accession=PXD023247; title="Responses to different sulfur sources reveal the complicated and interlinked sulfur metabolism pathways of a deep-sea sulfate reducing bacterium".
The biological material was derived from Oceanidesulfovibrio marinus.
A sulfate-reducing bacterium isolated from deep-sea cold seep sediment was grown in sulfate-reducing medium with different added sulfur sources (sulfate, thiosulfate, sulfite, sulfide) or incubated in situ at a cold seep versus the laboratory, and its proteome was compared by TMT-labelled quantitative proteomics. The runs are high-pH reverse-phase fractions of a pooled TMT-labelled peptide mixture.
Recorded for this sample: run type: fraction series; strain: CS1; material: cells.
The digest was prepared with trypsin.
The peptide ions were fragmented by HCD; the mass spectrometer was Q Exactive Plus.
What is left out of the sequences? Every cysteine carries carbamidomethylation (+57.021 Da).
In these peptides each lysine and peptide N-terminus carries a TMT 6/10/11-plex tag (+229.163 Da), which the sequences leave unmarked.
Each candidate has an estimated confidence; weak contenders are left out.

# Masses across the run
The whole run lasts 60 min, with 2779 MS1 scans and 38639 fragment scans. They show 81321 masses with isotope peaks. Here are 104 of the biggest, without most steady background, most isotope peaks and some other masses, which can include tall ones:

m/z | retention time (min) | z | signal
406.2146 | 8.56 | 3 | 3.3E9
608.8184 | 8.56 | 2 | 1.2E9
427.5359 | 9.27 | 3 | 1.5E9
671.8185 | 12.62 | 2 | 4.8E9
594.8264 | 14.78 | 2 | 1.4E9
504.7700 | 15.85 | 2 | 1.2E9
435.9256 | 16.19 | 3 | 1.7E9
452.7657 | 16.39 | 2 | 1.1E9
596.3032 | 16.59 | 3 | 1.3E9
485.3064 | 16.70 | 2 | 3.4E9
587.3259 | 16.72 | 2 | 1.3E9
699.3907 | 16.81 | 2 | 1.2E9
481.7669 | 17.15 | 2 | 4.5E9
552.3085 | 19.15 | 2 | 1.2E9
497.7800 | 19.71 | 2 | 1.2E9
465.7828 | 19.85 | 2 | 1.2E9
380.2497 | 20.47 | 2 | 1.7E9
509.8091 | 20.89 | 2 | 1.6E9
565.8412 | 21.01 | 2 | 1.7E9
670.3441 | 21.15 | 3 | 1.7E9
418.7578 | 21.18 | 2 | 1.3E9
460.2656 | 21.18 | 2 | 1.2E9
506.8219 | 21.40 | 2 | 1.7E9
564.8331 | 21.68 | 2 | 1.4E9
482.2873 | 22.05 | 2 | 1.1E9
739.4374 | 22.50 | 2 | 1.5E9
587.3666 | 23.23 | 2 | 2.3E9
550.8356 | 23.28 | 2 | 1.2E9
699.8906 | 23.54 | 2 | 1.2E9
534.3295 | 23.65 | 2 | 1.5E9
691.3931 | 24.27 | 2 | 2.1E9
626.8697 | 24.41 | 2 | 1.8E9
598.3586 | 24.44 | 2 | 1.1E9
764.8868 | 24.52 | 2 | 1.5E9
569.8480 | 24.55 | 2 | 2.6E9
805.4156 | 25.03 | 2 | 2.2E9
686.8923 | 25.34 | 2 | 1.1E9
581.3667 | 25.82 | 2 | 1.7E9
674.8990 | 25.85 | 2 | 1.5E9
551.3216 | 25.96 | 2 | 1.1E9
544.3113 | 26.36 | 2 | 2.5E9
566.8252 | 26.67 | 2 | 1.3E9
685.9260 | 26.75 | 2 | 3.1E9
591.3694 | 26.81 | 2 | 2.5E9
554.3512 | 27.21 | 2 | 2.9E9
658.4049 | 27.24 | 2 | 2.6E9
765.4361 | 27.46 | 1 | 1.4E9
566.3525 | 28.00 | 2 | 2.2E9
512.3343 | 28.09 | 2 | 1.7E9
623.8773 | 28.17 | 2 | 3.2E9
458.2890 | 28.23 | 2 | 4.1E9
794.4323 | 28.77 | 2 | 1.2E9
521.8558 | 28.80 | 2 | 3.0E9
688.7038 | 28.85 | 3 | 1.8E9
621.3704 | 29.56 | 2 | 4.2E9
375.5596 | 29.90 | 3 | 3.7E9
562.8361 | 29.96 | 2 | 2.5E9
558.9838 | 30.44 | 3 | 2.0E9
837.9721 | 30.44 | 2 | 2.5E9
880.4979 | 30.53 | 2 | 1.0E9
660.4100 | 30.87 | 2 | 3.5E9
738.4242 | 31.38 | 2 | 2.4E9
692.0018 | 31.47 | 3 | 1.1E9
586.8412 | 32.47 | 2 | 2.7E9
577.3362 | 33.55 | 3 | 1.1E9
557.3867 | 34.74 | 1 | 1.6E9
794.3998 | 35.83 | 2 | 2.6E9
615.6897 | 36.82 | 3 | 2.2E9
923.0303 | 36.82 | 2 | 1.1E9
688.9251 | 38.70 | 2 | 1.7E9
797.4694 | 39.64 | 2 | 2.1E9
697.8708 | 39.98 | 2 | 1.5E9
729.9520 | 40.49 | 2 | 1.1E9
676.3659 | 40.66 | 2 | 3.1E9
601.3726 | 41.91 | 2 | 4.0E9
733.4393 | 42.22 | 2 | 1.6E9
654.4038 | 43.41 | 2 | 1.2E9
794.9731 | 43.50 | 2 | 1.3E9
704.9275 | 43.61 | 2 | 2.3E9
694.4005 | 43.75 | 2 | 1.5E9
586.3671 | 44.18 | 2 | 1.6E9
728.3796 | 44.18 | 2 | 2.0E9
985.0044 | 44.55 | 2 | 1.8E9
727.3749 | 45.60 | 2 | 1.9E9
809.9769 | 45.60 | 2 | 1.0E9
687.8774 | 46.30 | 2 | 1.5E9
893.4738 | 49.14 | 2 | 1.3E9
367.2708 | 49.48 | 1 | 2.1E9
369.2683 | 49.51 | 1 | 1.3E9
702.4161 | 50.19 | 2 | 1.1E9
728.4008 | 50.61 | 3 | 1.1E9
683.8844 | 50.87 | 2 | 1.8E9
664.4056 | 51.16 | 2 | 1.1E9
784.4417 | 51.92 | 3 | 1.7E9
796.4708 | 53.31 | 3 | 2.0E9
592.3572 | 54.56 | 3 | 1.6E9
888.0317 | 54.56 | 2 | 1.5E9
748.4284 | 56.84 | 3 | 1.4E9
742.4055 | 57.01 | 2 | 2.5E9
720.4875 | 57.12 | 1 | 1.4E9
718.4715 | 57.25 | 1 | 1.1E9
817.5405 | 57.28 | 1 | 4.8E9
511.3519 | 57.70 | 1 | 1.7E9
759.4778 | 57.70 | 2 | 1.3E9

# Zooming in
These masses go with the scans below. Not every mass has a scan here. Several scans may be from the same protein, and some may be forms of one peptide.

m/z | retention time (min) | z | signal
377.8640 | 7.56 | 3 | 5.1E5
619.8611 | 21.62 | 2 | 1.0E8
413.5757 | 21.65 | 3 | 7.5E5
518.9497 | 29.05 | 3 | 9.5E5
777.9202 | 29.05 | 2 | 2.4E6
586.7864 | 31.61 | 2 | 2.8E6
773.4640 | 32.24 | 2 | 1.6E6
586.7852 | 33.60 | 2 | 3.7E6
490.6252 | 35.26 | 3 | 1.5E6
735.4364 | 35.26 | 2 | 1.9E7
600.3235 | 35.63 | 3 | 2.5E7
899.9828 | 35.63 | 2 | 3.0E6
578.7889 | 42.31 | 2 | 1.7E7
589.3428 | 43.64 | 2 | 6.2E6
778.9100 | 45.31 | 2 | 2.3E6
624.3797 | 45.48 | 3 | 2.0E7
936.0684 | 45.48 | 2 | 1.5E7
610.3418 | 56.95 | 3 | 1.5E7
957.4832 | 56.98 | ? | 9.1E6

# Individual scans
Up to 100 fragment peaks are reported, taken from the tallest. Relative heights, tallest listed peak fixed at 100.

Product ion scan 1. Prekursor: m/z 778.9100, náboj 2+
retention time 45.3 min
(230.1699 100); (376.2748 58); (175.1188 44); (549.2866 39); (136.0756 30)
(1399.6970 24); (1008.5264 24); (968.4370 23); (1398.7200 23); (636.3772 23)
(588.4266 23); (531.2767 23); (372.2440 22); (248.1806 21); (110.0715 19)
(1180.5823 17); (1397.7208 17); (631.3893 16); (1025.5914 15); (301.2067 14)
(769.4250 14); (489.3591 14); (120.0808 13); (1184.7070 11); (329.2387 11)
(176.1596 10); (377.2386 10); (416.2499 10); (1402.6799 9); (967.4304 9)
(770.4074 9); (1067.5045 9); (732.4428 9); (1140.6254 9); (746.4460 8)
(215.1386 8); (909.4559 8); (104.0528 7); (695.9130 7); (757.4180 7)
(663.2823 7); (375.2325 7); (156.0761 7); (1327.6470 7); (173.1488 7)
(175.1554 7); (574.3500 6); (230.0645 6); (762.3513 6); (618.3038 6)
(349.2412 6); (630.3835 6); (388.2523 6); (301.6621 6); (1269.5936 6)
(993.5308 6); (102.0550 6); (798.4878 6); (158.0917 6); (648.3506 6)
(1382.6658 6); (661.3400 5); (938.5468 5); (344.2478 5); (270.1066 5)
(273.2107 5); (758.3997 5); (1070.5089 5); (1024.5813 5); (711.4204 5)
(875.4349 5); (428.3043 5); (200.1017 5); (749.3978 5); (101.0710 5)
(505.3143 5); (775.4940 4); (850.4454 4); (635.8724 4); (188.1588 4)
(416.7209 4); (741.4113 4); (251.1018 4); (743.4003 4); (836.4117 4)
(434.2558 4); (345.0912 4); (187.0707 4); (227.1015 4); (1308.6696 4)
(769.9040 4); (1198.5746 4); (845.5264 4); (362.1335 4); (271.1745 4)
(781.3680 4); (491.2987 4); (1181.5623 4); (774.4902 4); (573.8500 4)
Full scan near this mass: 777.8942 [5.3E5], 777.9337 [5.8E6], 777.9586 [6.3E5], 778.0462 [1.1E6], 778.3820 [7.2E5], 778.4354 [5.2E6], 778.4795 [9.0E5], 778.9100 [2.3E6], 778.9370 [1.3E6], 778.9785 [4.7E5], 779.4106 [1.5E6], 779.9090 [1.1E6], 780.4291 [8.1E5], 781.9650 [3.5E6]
Peaks accounted for: 230.17 intact tag, 175.12 y1+, 549.29 b3+, 136.08 Imm-Y, 1008.53 y9+, 531.28 b3-H2O+, 1180.58 y11+, 120.08 Imm-F, 377.24 b1+, 416.25 b2-H2O+, 770.41 precursor-NH3++, 909.46 y8+, 104.05 Imm-M, 349.24 a1+, 1269.59 b10+, 158.09 y1-NH3+, 648.35 b4+, 1070.51 b8+, 101.07 Imm-Q, 836.41 b6+, 434.26 b2+, 769.90 precursor-H2O++, 1198.57 b9+, 271.17 y2-NH3+, 1181.56 b9-NH3+
Peptide call: FGDVMGYAQAIR
Confidence in the match: 99%
Alternative assignments: none in contention

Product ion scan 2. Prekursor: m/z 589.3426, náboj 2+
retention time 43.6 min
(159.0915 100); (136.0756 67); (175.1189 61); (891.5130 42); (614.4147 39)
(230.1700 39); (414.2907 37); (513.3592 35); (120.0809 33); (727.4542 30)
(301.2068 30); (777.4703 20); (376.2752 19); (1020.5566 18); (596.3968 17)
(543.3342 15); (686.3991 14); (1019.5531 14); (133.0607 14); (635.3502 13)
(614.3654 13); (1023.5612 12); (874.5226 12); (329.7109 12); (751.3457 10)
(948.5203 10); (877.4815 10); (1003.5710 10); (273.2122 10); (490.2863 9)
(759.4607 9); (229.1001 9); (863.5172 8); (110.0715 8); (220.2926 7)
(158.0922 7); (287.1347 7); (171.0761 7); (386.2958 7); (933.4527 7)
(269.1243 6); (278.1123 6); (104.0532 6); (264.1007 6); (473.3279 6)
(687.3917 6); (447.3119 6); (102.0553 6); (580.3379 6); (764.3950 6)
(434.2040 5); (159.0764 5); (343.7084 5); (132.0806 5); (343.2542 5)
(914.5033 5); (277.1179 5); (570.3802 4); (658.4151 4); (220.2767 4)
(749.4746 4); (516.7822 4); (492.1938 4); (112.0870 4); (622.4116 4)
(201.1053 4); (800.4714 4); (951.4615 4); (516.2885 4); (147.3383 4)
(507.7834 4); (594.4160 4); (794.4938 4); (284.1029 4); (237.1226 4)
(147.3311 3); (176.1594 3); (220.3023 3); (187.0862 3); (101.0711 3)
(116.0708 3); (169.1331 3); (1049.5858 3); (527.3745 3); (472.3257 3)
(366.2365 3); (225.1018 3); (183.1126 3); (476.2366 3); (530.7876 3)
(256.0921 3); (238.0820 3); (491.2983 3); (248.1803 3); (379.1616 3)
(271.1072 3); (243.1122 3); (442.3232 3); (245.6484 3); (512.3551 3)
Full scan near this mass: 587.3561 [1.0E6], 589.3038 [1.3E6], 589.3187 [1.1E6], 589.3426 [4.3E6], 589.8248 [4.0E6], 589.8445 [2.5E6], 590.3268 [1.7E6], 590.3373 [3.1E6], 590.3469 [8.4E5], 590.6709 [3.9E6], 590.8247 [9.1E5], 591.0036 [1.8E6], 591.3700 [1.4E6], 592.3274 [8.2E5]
Peaks accounted for: 175.12 y1+, 230.17 intact tag, 414.29 b2+, 120.08 Imm-F, 727.45 b5+, 301.21 b1+, 543.33 b3+, 635.35 y5+, 614.37 b4+, 874.52 b6+, 877.48 y7+, 1003.57 b7+, 273.21 a1+, 158.09 y1-NH3+, 287.13 y2-NH3+, 386.30 a2+, 102.06 Imm-E, 580.34 precursor-H2O++, 764.40 y6+, 434.20 y3-NH3+, 112.09 Imm-R-NH3
Peptide call: AIEALFQ(+0.98)R
Confidence in the match: 99%
Alternative assignments: none in contention

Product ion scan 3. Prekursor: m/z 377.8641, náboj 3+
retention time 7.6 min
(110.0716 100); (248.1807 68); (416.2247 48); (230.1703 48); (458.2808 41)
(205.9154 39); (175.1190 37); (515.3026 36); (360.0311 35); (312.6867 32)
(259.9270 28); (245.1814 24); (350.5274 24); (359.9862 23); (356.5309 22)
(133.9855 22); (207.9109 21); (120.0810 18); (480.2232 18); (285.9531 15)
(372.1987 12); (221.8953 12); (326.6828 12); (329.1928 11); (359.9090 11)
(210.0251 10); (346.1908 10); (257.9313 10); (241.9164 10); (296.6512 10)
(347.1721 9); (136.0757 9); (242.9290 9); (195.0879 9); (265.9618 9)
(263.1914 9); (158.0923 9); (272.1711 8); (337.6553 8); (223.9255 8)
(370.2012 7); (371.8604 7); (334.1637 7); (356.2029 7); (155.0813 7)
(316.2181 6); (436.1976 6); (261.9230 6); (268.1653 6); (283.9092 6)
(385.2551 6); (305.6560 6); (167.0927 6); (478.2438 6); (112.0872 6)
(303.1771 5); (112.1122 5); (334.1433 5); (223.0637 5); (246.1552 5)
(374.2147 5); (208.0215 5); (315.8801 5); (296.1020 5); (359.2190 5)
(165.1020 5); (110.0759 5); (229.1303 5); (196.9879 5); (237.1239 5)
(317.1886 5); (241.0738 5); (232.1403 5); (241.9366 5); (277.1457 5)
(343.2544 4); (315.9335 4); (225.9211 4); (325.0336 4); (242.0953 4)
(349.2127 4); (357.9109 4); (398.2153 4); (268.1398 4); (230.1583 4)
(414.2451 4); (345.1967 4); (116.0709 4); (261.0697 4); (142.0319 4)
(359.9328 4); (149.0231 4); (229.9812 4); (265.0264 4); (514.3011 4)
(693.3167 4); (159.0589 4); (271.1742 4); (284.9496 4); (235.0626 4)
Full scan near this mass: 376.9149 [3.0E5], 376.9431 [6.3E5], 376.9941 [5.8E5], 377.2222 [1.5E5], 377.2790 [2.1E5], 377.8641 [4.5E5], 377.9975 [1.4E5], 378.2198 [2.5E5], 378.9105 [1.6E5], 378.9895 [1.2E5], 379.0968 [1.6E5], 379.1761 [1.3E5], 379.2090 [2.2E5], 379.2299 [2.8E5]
Peaks accounted for: 110.07 Imm-H, 416.22 y4-CH4SO+, 230.17 intact tag, 458.28 b2+, 175.12 y1+, 515.30 b3+, 356.53 precursor-CH4SO+++, 480.22 y4+, 326.68 b4++, 329.19 y3-CH4SO+, 158.09 y1-NH3+, 337.66 y6++, 370.20 b5++, 371.86 precursor-H2O+++, 305.66 y6-CH4SO++, 112.09 Imm-R-NH3, 246.16 y2+, 229.13 y2-NH3+, 343.25 b1+
Peptide call: LDGHSM(+15.99)AR
Confidence in the match: 99%
Alternative assignments: none in contention

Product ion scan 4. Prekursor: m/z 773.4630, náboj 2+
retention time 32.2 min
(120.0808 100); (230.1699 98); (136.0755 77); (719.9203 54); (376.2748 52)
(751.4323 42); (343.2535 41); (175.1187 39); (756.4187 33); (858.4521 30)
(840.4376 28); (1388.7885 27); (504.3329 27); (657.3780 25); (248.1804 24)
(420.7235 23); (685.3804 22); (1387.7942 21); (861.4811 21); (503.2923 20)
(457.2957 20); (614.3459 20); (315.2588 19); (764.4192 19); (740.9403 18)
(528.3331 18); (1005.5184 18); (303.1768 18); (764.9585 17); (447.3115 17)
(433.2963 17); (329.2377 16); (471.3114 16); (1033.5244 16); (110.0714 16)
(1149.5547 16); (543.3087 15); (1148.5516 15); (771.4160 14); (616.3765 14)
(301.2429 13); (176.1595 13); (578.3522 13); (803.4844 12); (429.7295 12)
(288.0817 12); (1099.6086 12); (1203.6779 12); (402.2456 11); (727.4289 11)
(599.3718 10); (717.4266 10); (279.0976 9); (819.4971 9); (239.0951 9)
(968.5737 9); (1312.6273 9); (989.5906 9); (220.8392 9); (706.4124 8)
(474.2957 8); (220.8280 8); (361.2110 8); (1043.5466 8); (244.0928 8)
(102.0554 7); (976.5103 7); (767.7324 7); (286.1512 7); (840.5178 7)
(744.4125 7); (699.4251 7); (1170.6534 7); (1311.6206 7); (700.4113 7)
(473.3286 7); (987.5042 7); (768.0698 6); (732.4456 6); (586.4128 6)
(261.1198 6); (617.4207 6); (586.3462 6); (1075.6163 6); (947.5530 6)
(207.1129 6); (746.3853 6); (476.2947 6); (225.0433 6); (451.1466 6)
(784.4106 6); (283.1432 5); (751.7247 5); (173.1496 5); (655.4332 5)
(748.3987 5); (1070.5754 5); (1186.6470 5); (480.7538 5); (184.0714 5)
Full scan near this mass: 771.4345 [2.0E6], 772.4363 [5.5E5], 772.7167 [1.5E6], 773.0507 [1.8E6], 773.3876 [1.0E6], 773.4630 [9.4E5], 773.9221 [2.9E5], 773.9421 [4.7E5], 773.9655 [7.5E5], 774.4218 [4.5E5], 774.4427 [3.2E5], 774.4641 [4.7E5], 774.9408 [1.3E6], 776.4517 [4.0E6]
Peaks accounted for: 230.17 intact tag, 376.27 y1+, 343.25 b1+, 315.26 a1+, 764.96 precursor-NH3++, 447.31 y2+, 471.31 b2+, 578.35 y3+, 1099.61 b7+, 1203.68 y8+, 727.43 b4+, 599.37 b3+, 819.50 y5+, 968.57 b6+, 706.41 y4+, 840.52 b5+, 1170.65 b8+, 1075.62 y7+, 947.55 y6+, 1186.65 y8-NH3+
Peptide call: IQQQLQMAK
Confidence in the match: 99%
Alternative assignments: none in contention
Likely co-fragmented peptide: VQAENSFYDGDSGTLTVQR [z=3] - 175.12 y1+, 303.18 y2+, 402.25 y3+, 457.30 b2+, 503.29 y4+, 528.33 b3+, 616.38 y5+, 657.38 b4+, 717.43 y6+, 771.42 b5+, 858.45 b6+, 861.48 y8+, 976.51 y9+, 1005.52 b7+, 1033.52 y10+, 1148.55 y11+, 1311.62 y12+

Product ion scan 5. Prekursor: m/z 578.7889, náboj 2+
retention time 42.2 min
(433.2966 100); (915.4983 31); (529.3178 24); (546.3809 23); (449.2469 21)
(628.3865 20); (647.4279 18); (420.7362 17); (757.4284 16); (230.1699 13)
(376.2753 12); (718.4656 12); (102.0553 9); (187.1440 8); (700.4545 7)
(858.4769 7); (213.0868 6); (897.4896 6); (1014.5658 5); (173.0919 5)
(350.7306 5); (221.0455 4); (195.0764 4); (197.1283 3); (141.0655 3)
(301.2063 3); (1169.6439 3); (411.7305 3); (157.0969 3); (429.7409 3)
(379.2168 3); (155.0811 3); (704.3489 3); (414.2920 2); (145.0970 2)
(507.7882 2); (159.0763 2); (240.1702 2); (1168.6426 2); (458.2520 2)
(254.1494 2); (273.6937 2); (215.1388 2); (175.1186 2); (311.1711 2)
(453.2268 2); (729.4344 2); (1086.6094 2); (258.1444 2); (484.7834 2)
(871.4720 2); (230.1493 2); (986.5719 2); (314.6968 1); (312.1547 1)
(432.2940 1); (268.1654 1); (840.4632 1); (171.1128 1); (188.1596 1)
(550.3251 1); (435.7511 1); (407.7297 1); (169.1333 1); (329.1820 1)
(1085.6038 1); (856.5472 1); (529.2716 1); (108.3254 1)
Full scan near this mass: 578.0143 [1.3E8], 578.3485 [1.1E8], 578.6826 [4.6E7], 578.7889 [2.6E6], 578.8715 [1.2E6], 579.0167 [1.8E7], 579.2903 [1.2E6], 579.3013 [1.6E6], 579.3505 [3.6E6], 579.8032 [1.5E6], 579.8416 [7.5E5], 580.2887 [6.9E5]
Peaks accounted for: 230.17 intact tag, 704.35 b4+, 175.12 y1+, 453.23 y3+
Peptide call: IDMDFMR
Confidence in the match: 75%
Alternative assignments: none in contention
Likely co-fragmented peptide: ALDVETGVATLGK [z=3] - 376.28 y1+, 414.29 b2+, 433.30 y2+, 529.32 b3+, 546.38 y3+, 628.39 b4+, 647.43 y4+, 718.47 y5+, 757.43 b5+, 858.48 b6+, 915.50 b7+, 1014.57 b8+, 1085.60 b9+

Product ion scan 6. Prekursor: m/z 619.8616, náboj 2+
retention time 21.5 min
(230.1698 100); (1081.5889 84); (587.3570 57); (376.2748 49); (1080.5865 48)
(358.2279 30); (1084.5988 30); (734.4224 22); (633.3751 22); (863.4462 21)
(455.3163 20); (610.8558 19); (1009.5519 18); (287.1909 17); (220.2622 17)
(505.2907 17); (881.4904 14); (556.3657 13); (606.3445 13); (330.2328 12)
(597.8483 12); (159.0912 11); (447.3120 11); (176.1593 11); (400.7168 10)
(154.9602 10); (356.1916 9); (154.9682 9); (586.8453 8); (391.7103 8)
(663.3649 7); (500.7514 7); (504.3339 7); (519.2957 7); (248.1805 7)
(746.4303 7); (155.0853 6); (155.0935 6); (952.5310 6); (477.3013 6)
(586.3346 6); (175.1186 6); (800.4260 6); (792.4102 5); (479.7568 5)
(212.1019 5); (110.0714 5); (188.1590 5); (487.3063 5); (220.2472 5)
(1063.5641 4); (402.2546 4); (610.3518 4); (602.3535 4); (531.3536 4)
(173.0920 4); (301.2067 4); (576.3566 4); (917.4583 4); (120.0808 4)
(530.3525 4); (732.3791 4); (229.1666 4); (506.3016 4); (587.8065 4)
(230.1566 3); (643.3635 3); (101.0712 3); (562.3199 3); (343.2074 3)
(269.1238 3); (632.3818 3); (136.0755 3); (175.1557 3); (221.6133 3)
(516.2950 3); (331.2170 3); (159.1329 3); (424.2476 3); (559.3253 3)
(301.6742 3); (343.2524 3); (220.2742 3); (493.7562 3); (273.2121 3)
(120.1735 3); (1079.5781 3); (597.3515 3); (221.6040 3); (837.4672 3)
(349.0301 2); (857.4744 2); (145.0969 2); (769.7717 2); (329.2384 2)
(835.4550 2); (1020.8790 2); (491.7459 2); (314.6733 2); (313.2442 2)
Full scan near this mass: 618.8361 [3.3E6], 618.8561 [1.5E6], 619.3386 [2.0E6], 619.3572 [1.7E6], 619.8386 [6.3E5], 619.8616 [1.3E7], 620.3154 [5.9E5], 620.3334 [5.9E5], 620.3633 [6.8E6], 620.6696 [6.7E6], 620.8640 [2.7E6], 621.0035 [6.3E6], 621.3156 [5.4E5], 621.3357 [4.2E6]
Peaks accounted for: 230.17 intact tag, 376.27 y1+, 358.23 b2+, 734.42 y5+, 633.38 y4+, 863.45 b7+, 610.86 precursor-H2O++, 287.19 b1+, 505.29 b3+, 881.49 y6+, 606.34 b4+, 330.23 a2+, 663.36 b5+, 952.53 y7+, 477.30 a3+, 487.31 y2-H2O+, 576.36 y3+, 120.08 Imm-F, 559.33 y3-NH3+, 835.46 a7+
Peptide call: GAFTGAEK
Confidence in the match: 99%
Alternative assignments: none in contention

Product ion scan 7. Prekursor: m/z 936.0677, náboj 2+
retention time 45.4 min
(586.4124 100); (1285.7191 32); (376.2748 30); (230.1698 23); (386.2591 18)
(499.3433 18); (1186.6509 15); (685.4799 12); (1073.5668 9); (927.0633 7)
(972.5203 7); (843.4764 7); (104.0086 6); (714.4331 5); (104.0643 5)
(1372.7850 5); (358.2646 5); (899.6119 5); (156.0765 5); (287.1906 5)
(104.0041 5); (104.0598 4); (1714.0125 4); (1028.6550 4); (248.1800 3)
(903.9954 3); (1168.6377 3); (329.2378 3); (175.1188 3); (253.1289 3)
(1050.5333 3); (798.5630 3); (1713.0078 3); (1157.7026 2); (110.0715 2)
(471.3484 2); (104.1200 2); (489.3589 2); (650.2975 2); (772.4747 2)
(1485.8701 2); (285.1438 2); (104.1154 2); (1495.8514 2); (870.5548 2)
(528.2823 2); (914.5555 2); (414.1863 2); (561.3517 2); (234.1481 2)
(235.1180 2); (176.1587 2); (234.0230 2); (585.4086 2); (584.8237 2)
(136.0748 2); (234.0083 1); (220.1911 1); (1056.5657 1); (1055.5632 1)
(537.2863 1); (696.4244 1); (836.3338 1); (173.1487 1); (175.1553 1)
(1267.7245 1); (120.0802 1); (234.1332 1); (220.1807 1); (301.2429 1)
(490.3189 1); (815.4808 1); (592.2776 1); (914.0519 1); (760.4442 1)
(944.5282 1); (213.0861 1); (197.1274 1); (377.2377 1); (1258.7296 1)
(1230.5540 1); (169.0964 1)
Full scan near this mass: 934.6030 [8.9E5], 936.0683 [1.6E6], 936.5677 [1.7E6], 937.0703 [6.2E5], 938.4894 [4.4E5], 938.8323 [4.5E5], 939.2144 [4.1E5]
Peaks accounted for: 586.41 y3+, 1285.72 b10+, 376.27 y1+, 230.17 intact tag, 386.26 b2+, 499.34 b3+, 1186.65 b9+, 685.48 y4+, 1073.57 b8+, 927.06 precursor-H2O++, 972.52 b7+, 843.48 b6+, 714.43 b5+, 1372.79 y10+, 358.26 a2+, 899.61 y6+, 287.19 b1+, 1028.66 y7+, 1168.64 b9-H2O+, 798.56 y5+, 1157.70 y8+, 471.35 a3+, 489.36 y2+, 1485.87 y11+, 1495.85 b12+, 1056.57 b8-H2O+ iso1, 1055.56 b8-H2O+, 696.42 b5-H2O+, 815.48 a6+, 944.53 a7+, 197.13 int VP
Peptide call: GVISQEETLVPLK
Confidence in the match: 99%
Alternative assignments: none in contention

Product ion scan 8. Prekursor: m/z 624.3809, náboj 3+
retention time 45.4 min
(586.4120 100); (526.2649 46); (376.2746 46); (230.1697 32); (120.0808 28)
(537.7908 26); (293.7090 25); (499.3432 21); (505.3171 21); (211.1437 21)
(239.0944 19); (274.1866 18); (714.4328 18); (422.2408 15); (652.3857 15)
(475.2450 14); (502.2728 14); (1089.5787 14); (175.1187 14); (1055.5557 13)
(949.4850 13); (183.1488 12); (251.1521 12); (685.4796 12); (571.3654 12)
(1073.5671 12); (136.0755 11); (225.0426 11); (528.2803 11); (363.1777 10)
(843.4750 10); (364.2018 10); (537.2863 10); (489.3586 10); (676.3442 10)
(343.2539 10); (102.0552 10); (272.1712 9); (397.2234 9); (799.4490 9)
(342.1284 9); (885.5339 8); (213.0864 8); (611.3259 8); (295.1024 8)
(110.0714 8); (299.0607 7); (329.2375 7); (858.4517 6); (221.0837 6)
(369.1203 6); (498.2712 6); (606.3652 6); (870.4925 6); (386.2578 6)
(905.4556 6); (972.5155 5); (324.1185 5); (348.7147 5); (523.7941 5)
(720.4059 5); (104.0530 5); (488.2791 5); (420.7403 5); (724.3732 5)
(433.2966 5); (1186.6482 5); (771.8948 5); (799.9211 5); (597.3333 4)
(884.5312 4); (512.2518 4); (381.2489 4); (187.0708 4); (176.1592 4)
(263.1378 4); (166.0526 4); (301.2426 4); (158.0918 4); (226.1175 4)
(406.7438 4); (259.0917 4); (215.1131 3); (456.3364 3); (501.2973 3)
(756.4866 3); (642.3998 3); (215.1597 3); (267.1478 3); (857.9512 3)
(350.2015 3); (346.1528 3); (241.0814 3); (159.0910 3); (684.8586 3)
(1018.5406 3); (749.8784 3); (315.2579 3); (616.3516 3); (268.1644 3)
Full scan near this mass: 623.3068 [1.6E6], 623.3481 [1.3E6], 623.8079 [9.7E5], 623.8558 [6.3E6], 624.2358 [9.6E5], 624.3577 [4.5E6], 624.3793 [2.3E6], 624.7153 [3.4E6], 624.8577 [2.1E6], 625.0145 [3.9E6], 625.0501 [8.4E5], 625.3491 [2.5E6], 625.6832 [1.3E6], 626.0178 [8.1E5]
The same neutral mass as scan 7, at another charge and at about the same time. Recurring here: scan 7's b6+, b7+, b8+, b9+, y1+, y2+, y3+ and y4+.
Peaks accounted for: 586.41 y3+, 376.27 y1+, 230.17 intact tag, 293.71 y3++, 499.34 b3+, 714.43 b5+, 1055.56 b8-H2O+, 685.48 y4+, 1073.57 b8+, 843.48 b6+, 489.36 y2+, 102.06 Imm-E, 386.26 b2+, 972.52 b7+, 1186.65 b9+
Peptide call: GVISQEETLVPLK
Confidence in the match: 99%
Alternative assignments: none in contention
Likely co-fragmented peptide: LLDAIEMGR [z=2] - 175.12 y1+, 363.18 y3+, 456.34 b2+, 571.37 b3+, 642.40 b4+, 676.34 y6+, 884.53 b6+

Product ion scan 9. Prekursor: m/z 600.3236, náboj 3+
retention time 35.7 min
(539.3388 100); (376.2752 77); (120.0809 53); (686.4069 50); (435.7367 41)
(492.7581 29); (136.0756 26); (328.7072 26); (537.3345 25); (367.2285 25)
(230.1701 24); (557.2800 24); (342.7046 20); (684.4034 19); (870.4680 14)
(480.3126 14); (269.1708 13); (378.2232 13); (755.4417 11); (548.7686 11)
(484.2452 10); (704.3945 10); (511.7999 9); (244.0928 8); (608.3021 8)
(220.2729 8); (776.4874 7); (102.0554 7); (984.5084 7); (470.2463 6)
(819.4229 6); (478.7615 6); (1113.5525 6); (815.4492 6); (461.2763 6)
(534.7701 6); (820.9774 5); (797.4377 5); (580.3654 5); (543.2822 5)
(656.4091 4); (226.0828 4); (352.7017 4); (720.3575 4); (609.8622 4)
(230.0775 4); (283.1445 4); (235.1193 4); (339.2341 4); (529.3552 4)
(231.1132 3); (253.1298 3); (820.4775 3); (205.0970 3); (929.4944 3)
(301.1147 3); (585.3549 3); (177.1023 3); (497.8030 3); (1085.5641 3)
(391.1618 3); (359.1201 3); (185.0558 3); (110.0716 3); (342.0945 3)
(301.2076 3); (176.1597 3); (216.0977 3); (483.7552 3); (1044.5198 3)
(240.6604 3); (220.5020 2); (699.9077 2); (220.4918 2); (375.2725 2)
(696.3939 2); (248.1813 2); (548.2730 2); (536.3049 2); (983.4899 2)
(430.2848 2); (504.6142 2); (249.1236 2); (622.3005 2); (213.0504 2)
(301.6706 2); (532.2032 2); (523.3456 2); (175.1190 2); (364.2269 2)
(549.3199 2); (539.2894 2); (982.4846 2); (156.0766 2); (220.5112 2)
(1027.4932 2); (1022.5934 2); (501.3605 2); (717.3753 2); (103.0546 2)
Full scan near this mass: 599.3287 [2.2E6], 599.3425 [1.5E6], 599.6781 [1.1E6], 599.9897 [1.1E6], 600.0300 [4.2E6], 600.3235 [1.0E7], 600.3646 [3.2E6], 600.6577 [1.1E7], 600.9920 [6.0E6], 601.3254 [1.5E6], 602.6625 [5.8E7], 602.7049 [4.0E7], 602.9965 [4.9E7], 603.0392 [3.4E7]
Peaks accounted for: 539.34 y2+, 376.28 y1+, 120.08 Imm-F, 686.41 y3+, 435.74 b6++, 492.76 b7++, 136.08 Imm-Y, 537.33 b3+, 367.23 b1+, 230.17 intact tag, 557.28 b8++, 342.70 b4++, 684.40 b4+, 870.47 b6+, 480.31 b2+, 269.17 b3++, 378.22 b5++, 755.44 b5+, 548.77 b8-NH3++, 484.25 b7-NH3++, 244.09 int NE, 102.06 Imm-E, 984.51 b7+, 1113.55 b8+, 815.45 y4+, 797.44 y4-H2O+, 656.41 a4+, 226.08 int NE-H2O, 230.08 int DN, 339.23 a1+, 205.10 int GF, 929.49 y5+, 301.11 int ADN, 177.10 int GF-CO, 1085.56 a8+, 391.16 int NEF, 359.12 int DNE, 110.07 Imm-H, 216.10 int NE-CO, 483.76 b7-H2O++, 1044.52 y6+, 240.66 b2++, 548.27 b8-H2O++, 622.30 b9-NH3++, 1027.49 y6-NH3+
Peptide call: HLGFADNEFYK
Confidence in the match: 99%
Alternative assignments: none in contention

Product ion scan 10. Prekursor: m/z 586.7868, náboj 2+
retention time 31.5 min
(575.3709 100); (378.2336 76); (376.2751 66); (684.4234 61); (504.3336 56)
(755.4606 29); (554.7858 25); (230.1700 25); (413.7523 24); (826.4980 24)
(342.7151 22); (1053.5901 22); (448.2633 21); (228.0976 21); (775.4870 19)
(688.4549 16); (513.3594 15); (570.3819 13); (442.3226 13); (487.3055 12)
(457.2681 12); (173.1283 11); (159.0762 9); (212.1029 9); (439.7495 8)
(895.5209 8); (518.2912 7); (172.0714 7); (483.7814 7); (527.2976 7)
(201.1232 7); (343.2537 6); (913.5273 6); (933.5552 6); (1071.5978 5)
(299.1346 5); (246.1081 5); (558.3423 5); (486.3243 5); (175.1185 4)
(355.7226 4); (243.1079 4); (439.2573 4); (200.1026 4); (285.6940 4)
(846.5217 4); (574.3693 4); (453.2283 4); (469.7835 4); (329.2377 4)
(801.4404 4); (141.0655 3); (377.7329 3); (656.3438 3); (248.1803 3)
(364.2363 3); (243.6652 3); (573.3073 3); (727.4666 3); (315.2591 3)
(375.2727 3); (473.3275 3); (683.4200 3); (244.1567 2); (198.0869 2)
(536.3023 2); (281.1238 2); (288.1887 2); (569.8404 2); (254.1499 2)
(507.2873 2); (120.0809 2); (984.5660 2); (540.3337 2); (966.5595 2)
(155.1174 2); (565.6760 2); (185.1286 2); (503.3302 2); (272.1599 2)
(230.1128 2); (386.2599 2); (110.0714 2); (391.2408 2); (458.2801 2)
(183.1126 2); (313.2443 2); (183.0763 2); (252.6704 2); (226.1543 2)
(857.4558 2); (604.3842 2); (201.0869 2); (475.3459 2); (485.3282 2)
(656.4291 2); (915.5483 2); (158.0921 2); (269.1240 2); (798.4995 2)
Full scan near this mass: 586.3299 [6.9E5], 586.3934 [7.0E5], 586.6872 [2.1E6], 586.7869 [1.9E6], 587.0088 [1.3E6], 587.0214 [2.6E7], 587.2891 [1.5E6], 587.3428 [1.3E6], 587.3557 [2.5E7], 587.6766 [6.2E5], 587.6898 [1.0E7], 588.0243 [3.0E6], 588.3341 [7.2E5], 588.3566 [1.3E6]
Peaks accounted for: 554.79 precursor-CH4SO++, 230.17 intact tag, 343.25 b1+, 175.12 y1+, 453.23 y3+, 656.34 b4-CH4SO+, 315.26 a1+, 120.08 Imm-F, 458.28 b2+, 158.09 y1-NH3+
Peptide call: IDM(+15.99)DFMR
Confidence in the match: 85%
Alternative assignments: none in contention
Likely co-fragmented peptide: IVAGNAASASIAQK [z=3] - 376.28 y1+, 442.32 b2+, 504.33 y2+, 513.36 b3+, 570.38 b4+, 575.37 y3+, 684.42 b5+, 688.45 y4+, 755.46 b6+, 775.49 y5+, 826.50 b7+, 846.52 y6+, 913.53 b8+, 933.56 y7+, 984.57 b9+, 1071.60 b10+

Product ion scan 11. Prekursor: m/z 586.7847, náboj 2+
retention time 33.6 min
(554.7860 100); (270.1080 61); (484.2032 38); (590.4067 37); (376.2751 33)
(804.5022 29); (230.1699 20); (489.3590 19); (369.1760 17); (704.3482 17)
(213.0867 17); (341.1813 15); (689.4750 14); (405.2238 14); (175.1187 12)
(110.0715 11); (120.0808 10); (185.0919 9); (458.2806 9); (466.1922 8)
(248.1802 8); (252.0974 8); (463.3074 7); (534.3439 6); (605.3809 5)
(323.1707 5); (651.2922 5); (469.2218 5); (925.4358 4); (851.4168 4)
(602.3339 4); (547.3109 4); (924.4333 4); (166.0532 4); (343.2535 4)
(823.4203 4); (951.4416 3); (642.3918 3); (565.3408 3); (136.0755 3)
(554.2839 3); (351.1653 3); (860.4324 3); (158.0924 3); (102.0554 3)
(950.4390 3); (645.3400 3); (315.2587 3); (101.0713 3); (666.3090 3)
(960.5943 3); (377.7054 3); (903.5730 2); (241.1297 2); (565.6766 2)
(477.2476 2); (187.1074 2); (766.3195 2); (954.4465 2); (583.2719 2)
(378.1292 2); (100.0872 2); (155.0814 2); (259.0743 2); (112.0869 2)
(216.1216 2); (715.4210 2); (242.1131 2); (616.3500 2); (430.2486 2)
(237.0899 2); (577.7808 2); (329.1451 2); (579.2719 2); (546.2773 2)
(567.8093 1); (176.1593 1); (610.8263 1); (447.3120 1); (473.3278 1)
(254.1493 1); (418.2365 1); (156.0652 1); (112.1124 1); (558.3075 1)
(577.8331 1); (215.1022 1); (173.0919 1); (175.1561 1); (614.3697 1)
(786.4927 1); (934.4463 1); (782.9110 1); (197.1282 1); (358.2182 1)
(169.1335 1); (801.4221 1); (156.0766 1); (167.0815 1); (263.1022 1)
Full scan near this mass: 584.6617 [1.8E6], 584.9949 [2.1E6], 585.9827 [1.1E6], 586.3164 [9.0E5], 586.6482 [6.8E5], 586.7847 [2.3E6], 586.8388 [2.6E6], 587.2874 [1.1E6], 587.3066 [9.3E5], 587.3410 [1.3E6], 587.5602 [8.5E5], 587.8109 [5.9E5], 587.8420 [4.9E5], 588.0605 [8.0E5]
Same precursor as scan 10, but 2 min later. A modification may sit on another residue here, which would move the fragments between the two sites. Recurring here: scan 10's b1+, b2+ and y1+.
Peaks accounted for: 554.79 precursor-CH4SO++, 230.17 intact tag, 704.35 b4+, 405.22 y3-CH4SO+, 175.12 y1+, 120.08 Imm-F, 458.28 b2+, 651.29 y5-CH4SO+, 469.22 y3+, 851.42 b5+, 343.25 b1+, 823.42 a5+, 158.09 y1-NH3+, 315.26 a1+, 766.32 y6-CH4SO+, 112.09 Imm-R-NH3, 577.78 precursor-H2O++, 934.45 b6-CH4SO+
Peptide call: IDMDFM(+15.99)R
Confidence in the match: 90%
Alternative assignments: none in contention

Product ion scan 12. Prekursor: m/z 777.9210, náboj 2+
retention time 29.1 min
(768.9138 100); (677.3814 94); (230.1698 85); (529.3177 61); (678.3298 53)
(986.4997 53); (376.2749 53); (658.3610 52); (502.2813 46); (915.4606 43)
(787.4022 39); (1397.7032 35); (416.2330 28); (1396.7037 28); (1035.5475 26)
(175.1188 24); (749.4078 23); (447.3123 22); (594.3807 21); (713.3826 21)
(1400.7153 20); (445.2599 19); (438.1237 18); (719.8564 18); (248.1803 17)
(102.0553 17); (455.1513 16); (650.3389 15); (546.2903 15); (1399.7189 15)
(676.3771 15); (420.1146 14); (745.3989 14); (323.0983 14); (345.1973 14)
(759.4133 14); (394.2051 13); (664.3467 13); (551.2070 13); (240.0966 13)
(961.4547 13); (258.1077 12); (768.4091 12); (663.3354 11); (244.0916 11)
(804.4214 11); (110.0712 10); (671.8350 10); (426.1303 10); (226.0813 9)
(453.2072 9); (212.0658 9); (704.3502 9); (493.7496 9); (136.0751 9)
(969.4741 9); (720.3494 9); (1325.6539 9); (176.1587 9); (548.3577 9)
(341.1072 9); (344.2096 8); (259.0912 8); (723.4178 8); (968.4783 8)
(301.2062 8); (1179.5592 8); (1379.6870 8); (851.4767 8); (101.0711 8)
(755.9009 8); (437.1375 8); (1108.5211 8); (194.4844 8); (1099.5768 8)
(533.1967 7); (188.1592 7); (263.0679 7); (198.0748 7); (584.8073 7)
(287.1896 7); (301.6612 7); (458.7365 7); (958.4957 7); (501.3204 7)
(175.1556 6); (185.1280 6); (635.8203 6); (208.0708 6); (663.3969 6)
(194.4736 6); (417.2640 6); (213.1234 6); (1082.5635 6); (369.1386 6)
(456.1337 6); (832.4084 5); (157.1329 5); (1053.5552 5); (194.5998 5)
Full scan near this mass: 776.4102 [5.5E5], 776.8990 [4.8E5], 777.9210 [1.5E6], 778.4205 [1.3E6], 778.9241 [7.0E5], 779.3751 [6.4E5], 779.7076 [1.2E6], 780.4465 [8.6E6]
Peaks accounted for: 768.91 precursor-H2O++, 230.17 intact tag, 376.27 y1+, 502.28 b4+, 1035.55 y7-H2O+, 447.31 y2+, 594.38 y3+, 445.26 b3+, 102.06 Imm-E, 240.10 int GAE-H2O, 961.45 b8+, 258.11 int GAE, 804.42 a7+, 704.35 b5+, 344.21 b2+, 723.42 y4+, 1179.56 b10+, 851.48 y6+, 1108.52 b9+, 287.19 b1+, 417.26 a3+, 832.41 b7+, 1053.56 y7+
Peptide call: GGTGW(+15.99)GAEFAK
Confidence in the match: 90%
Alternative assignments: none in contention

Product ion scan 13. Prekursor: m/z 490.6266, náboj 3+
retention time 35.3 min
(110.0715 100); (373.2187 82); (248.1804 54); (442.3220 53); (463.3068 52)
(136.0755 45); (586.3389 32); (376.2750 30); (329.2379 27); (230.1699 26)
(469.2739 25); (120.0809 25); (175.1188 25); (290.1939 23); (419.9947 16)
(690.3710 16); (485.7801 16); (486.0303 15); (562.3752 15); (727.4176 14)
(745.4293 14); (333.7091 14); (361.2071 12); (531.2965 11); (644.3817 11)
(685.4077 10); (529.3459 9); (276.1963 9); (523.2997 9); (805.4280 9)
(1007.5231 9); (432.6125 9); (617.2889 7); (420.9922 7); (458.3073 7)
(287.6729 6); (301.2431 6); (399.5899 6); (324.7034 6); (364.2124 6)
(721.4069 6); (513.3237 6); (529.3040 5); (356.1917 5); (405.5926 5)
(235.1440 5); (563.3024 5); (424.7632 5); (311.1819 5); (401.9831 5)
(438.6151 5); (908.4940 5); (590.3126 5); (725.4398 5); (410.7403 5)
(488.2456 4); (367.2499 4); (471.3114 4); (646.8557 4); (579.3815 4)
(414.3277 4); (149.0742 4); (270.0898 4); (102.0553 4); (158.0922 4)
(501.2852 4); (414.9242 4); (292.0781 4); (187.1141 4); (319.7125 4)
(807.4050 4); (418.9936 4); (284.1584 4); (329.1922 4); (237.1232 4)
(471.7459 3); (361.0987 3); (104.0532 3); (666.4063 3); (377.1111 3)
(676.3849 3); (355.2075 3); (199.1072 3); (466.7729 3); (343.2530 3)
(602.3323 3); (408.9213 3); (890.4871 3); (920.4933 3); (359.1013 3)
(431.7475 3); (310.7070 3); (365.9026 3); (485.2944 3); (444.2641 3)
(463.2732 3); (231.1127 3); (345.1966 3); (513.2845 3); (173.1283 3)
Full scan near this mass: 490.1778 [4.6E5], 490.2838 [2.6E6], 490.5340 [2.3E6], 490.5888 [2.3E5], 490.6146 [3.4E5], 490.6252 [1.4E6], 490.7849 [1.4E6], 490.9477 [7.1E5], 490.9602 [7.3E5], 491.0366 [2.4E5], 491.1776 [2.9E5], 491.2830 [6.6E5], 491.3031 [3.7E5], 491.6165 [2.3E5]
Peaks accounted for: 463.31 y2+, 136.08 Imm-Y, 376.28 y1+, 230.17 intact tag, 562.38 y3+, 727.42 b5-H2O+, 745.43 b5+, 531.30 b3+, 644.38 b4+, 908.49 b6+, 725.44 y4+, 890.49 b6-H2O+, 444.26 b2+, 345.20 b1+, 513.28 b3-H2O+
Peptide call: DVSLTYVSK
Confidence in the match: 99%
Alternative assignments: none in contention

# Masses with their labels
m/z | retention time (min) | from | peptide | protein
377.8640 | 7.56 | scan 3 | LDGHSM(+15.99)AR | histidine kinase (A0ABX6NGI9)
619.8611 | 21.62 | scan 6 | GAFTGAEK | Sigma-54-dependent Fis family transcriptional regulator (A0A6P1ZJ91)
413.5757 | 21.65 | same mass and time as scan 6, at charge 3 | GAFTGAEK | Sigma-54-dependent Fis family transcriptional regulator (A0A6P1ZJ91)
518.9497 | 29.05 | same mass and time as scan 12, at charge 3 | GGTGW(+15.99)GAEFAK | Uncharacterized protein (A0A6P1ZGX4)
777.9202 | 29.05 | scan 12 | GGTGW(+15.99)GAEFAK | Uncharacterized protein (A0A6P1ZGX4)
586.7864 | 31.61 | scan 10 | IDM(+15.99)DFMR | Aldehyde ferredoxin oxidoreductase (A0ABX6NGH0)
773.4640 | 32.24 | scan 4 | IQQQLQMAK | histidine kinase (A0ABX6NGI9)
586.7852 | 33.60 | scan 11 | IDMDFM(+15.99)R | Aldehyde ferredoxin oxidoreductase (A0ABX6NGH0)
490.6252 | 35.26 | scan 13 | DVSLTYVSK | Uncharacterized protein (A0A6P1ZGX4)
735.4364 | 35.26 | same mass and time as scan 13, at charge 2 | DVSLTYVSK | Uncharacterized protein (A0A6P1ZGX4)
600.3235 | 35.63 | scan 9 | HLGFADNEFYK | Aldehyde ferredoxin oxidoreductase (A0ABX6NGH0)
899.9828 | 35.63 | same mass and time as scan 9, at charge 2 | HLGFADNEFYK | Aldehyde ferredoxin oxidoreductase (A0ABX6NGH0)
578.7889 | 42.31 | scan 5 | IDMDFMR (uncertain) | Aldehyde ferredoxin oxidoreductase (A0ABX6NGH0), if the peptide is right
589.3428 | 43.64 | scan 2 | AIEALFQ(+0.98)R | Uncharacterized protein (A0A6P1ZGX4)
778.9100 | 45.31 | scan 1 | FGDVMGYAQAIR | Aldehyde ferredoxin oxidoreductase (A0ABX6NGH0)
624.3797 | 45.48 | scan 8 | GVISQEETLVPLK | Aldehyde ferredoxin oxidoreductase (A0ABX6NGH0)
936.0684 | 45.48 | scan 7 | GVISQEETLVPLK | Aldehyde ferredoxin oxidoreductase (A0ABX6NGH0)
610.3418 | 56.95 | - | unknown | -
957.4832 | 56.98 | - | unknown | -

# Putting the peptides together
- Scans 1, 7, 8, 9, 10 and 11: 4 peptides of Aldehyde ferredoxin oxidoreductase (E8L03_10410, A0ABX6NGH0). These scans cover residues 370-405 and 561-567 of its 583 residues. Scan 5 may belong here too.
- Scans 2, 12 and 13: 3 peptides of Uncharacterized protein (DQK91_10590, A0A6P1ZGX4). These scans cover residues 60-68, 111-121 and 173-180 of its 183 residues.
- Scans 3 and 4: 2 peptides of histidine kinase (E8L03_12735, A0ABX6NGI9). These scans cover residues 125-132 and 258-266 of its 525 residues.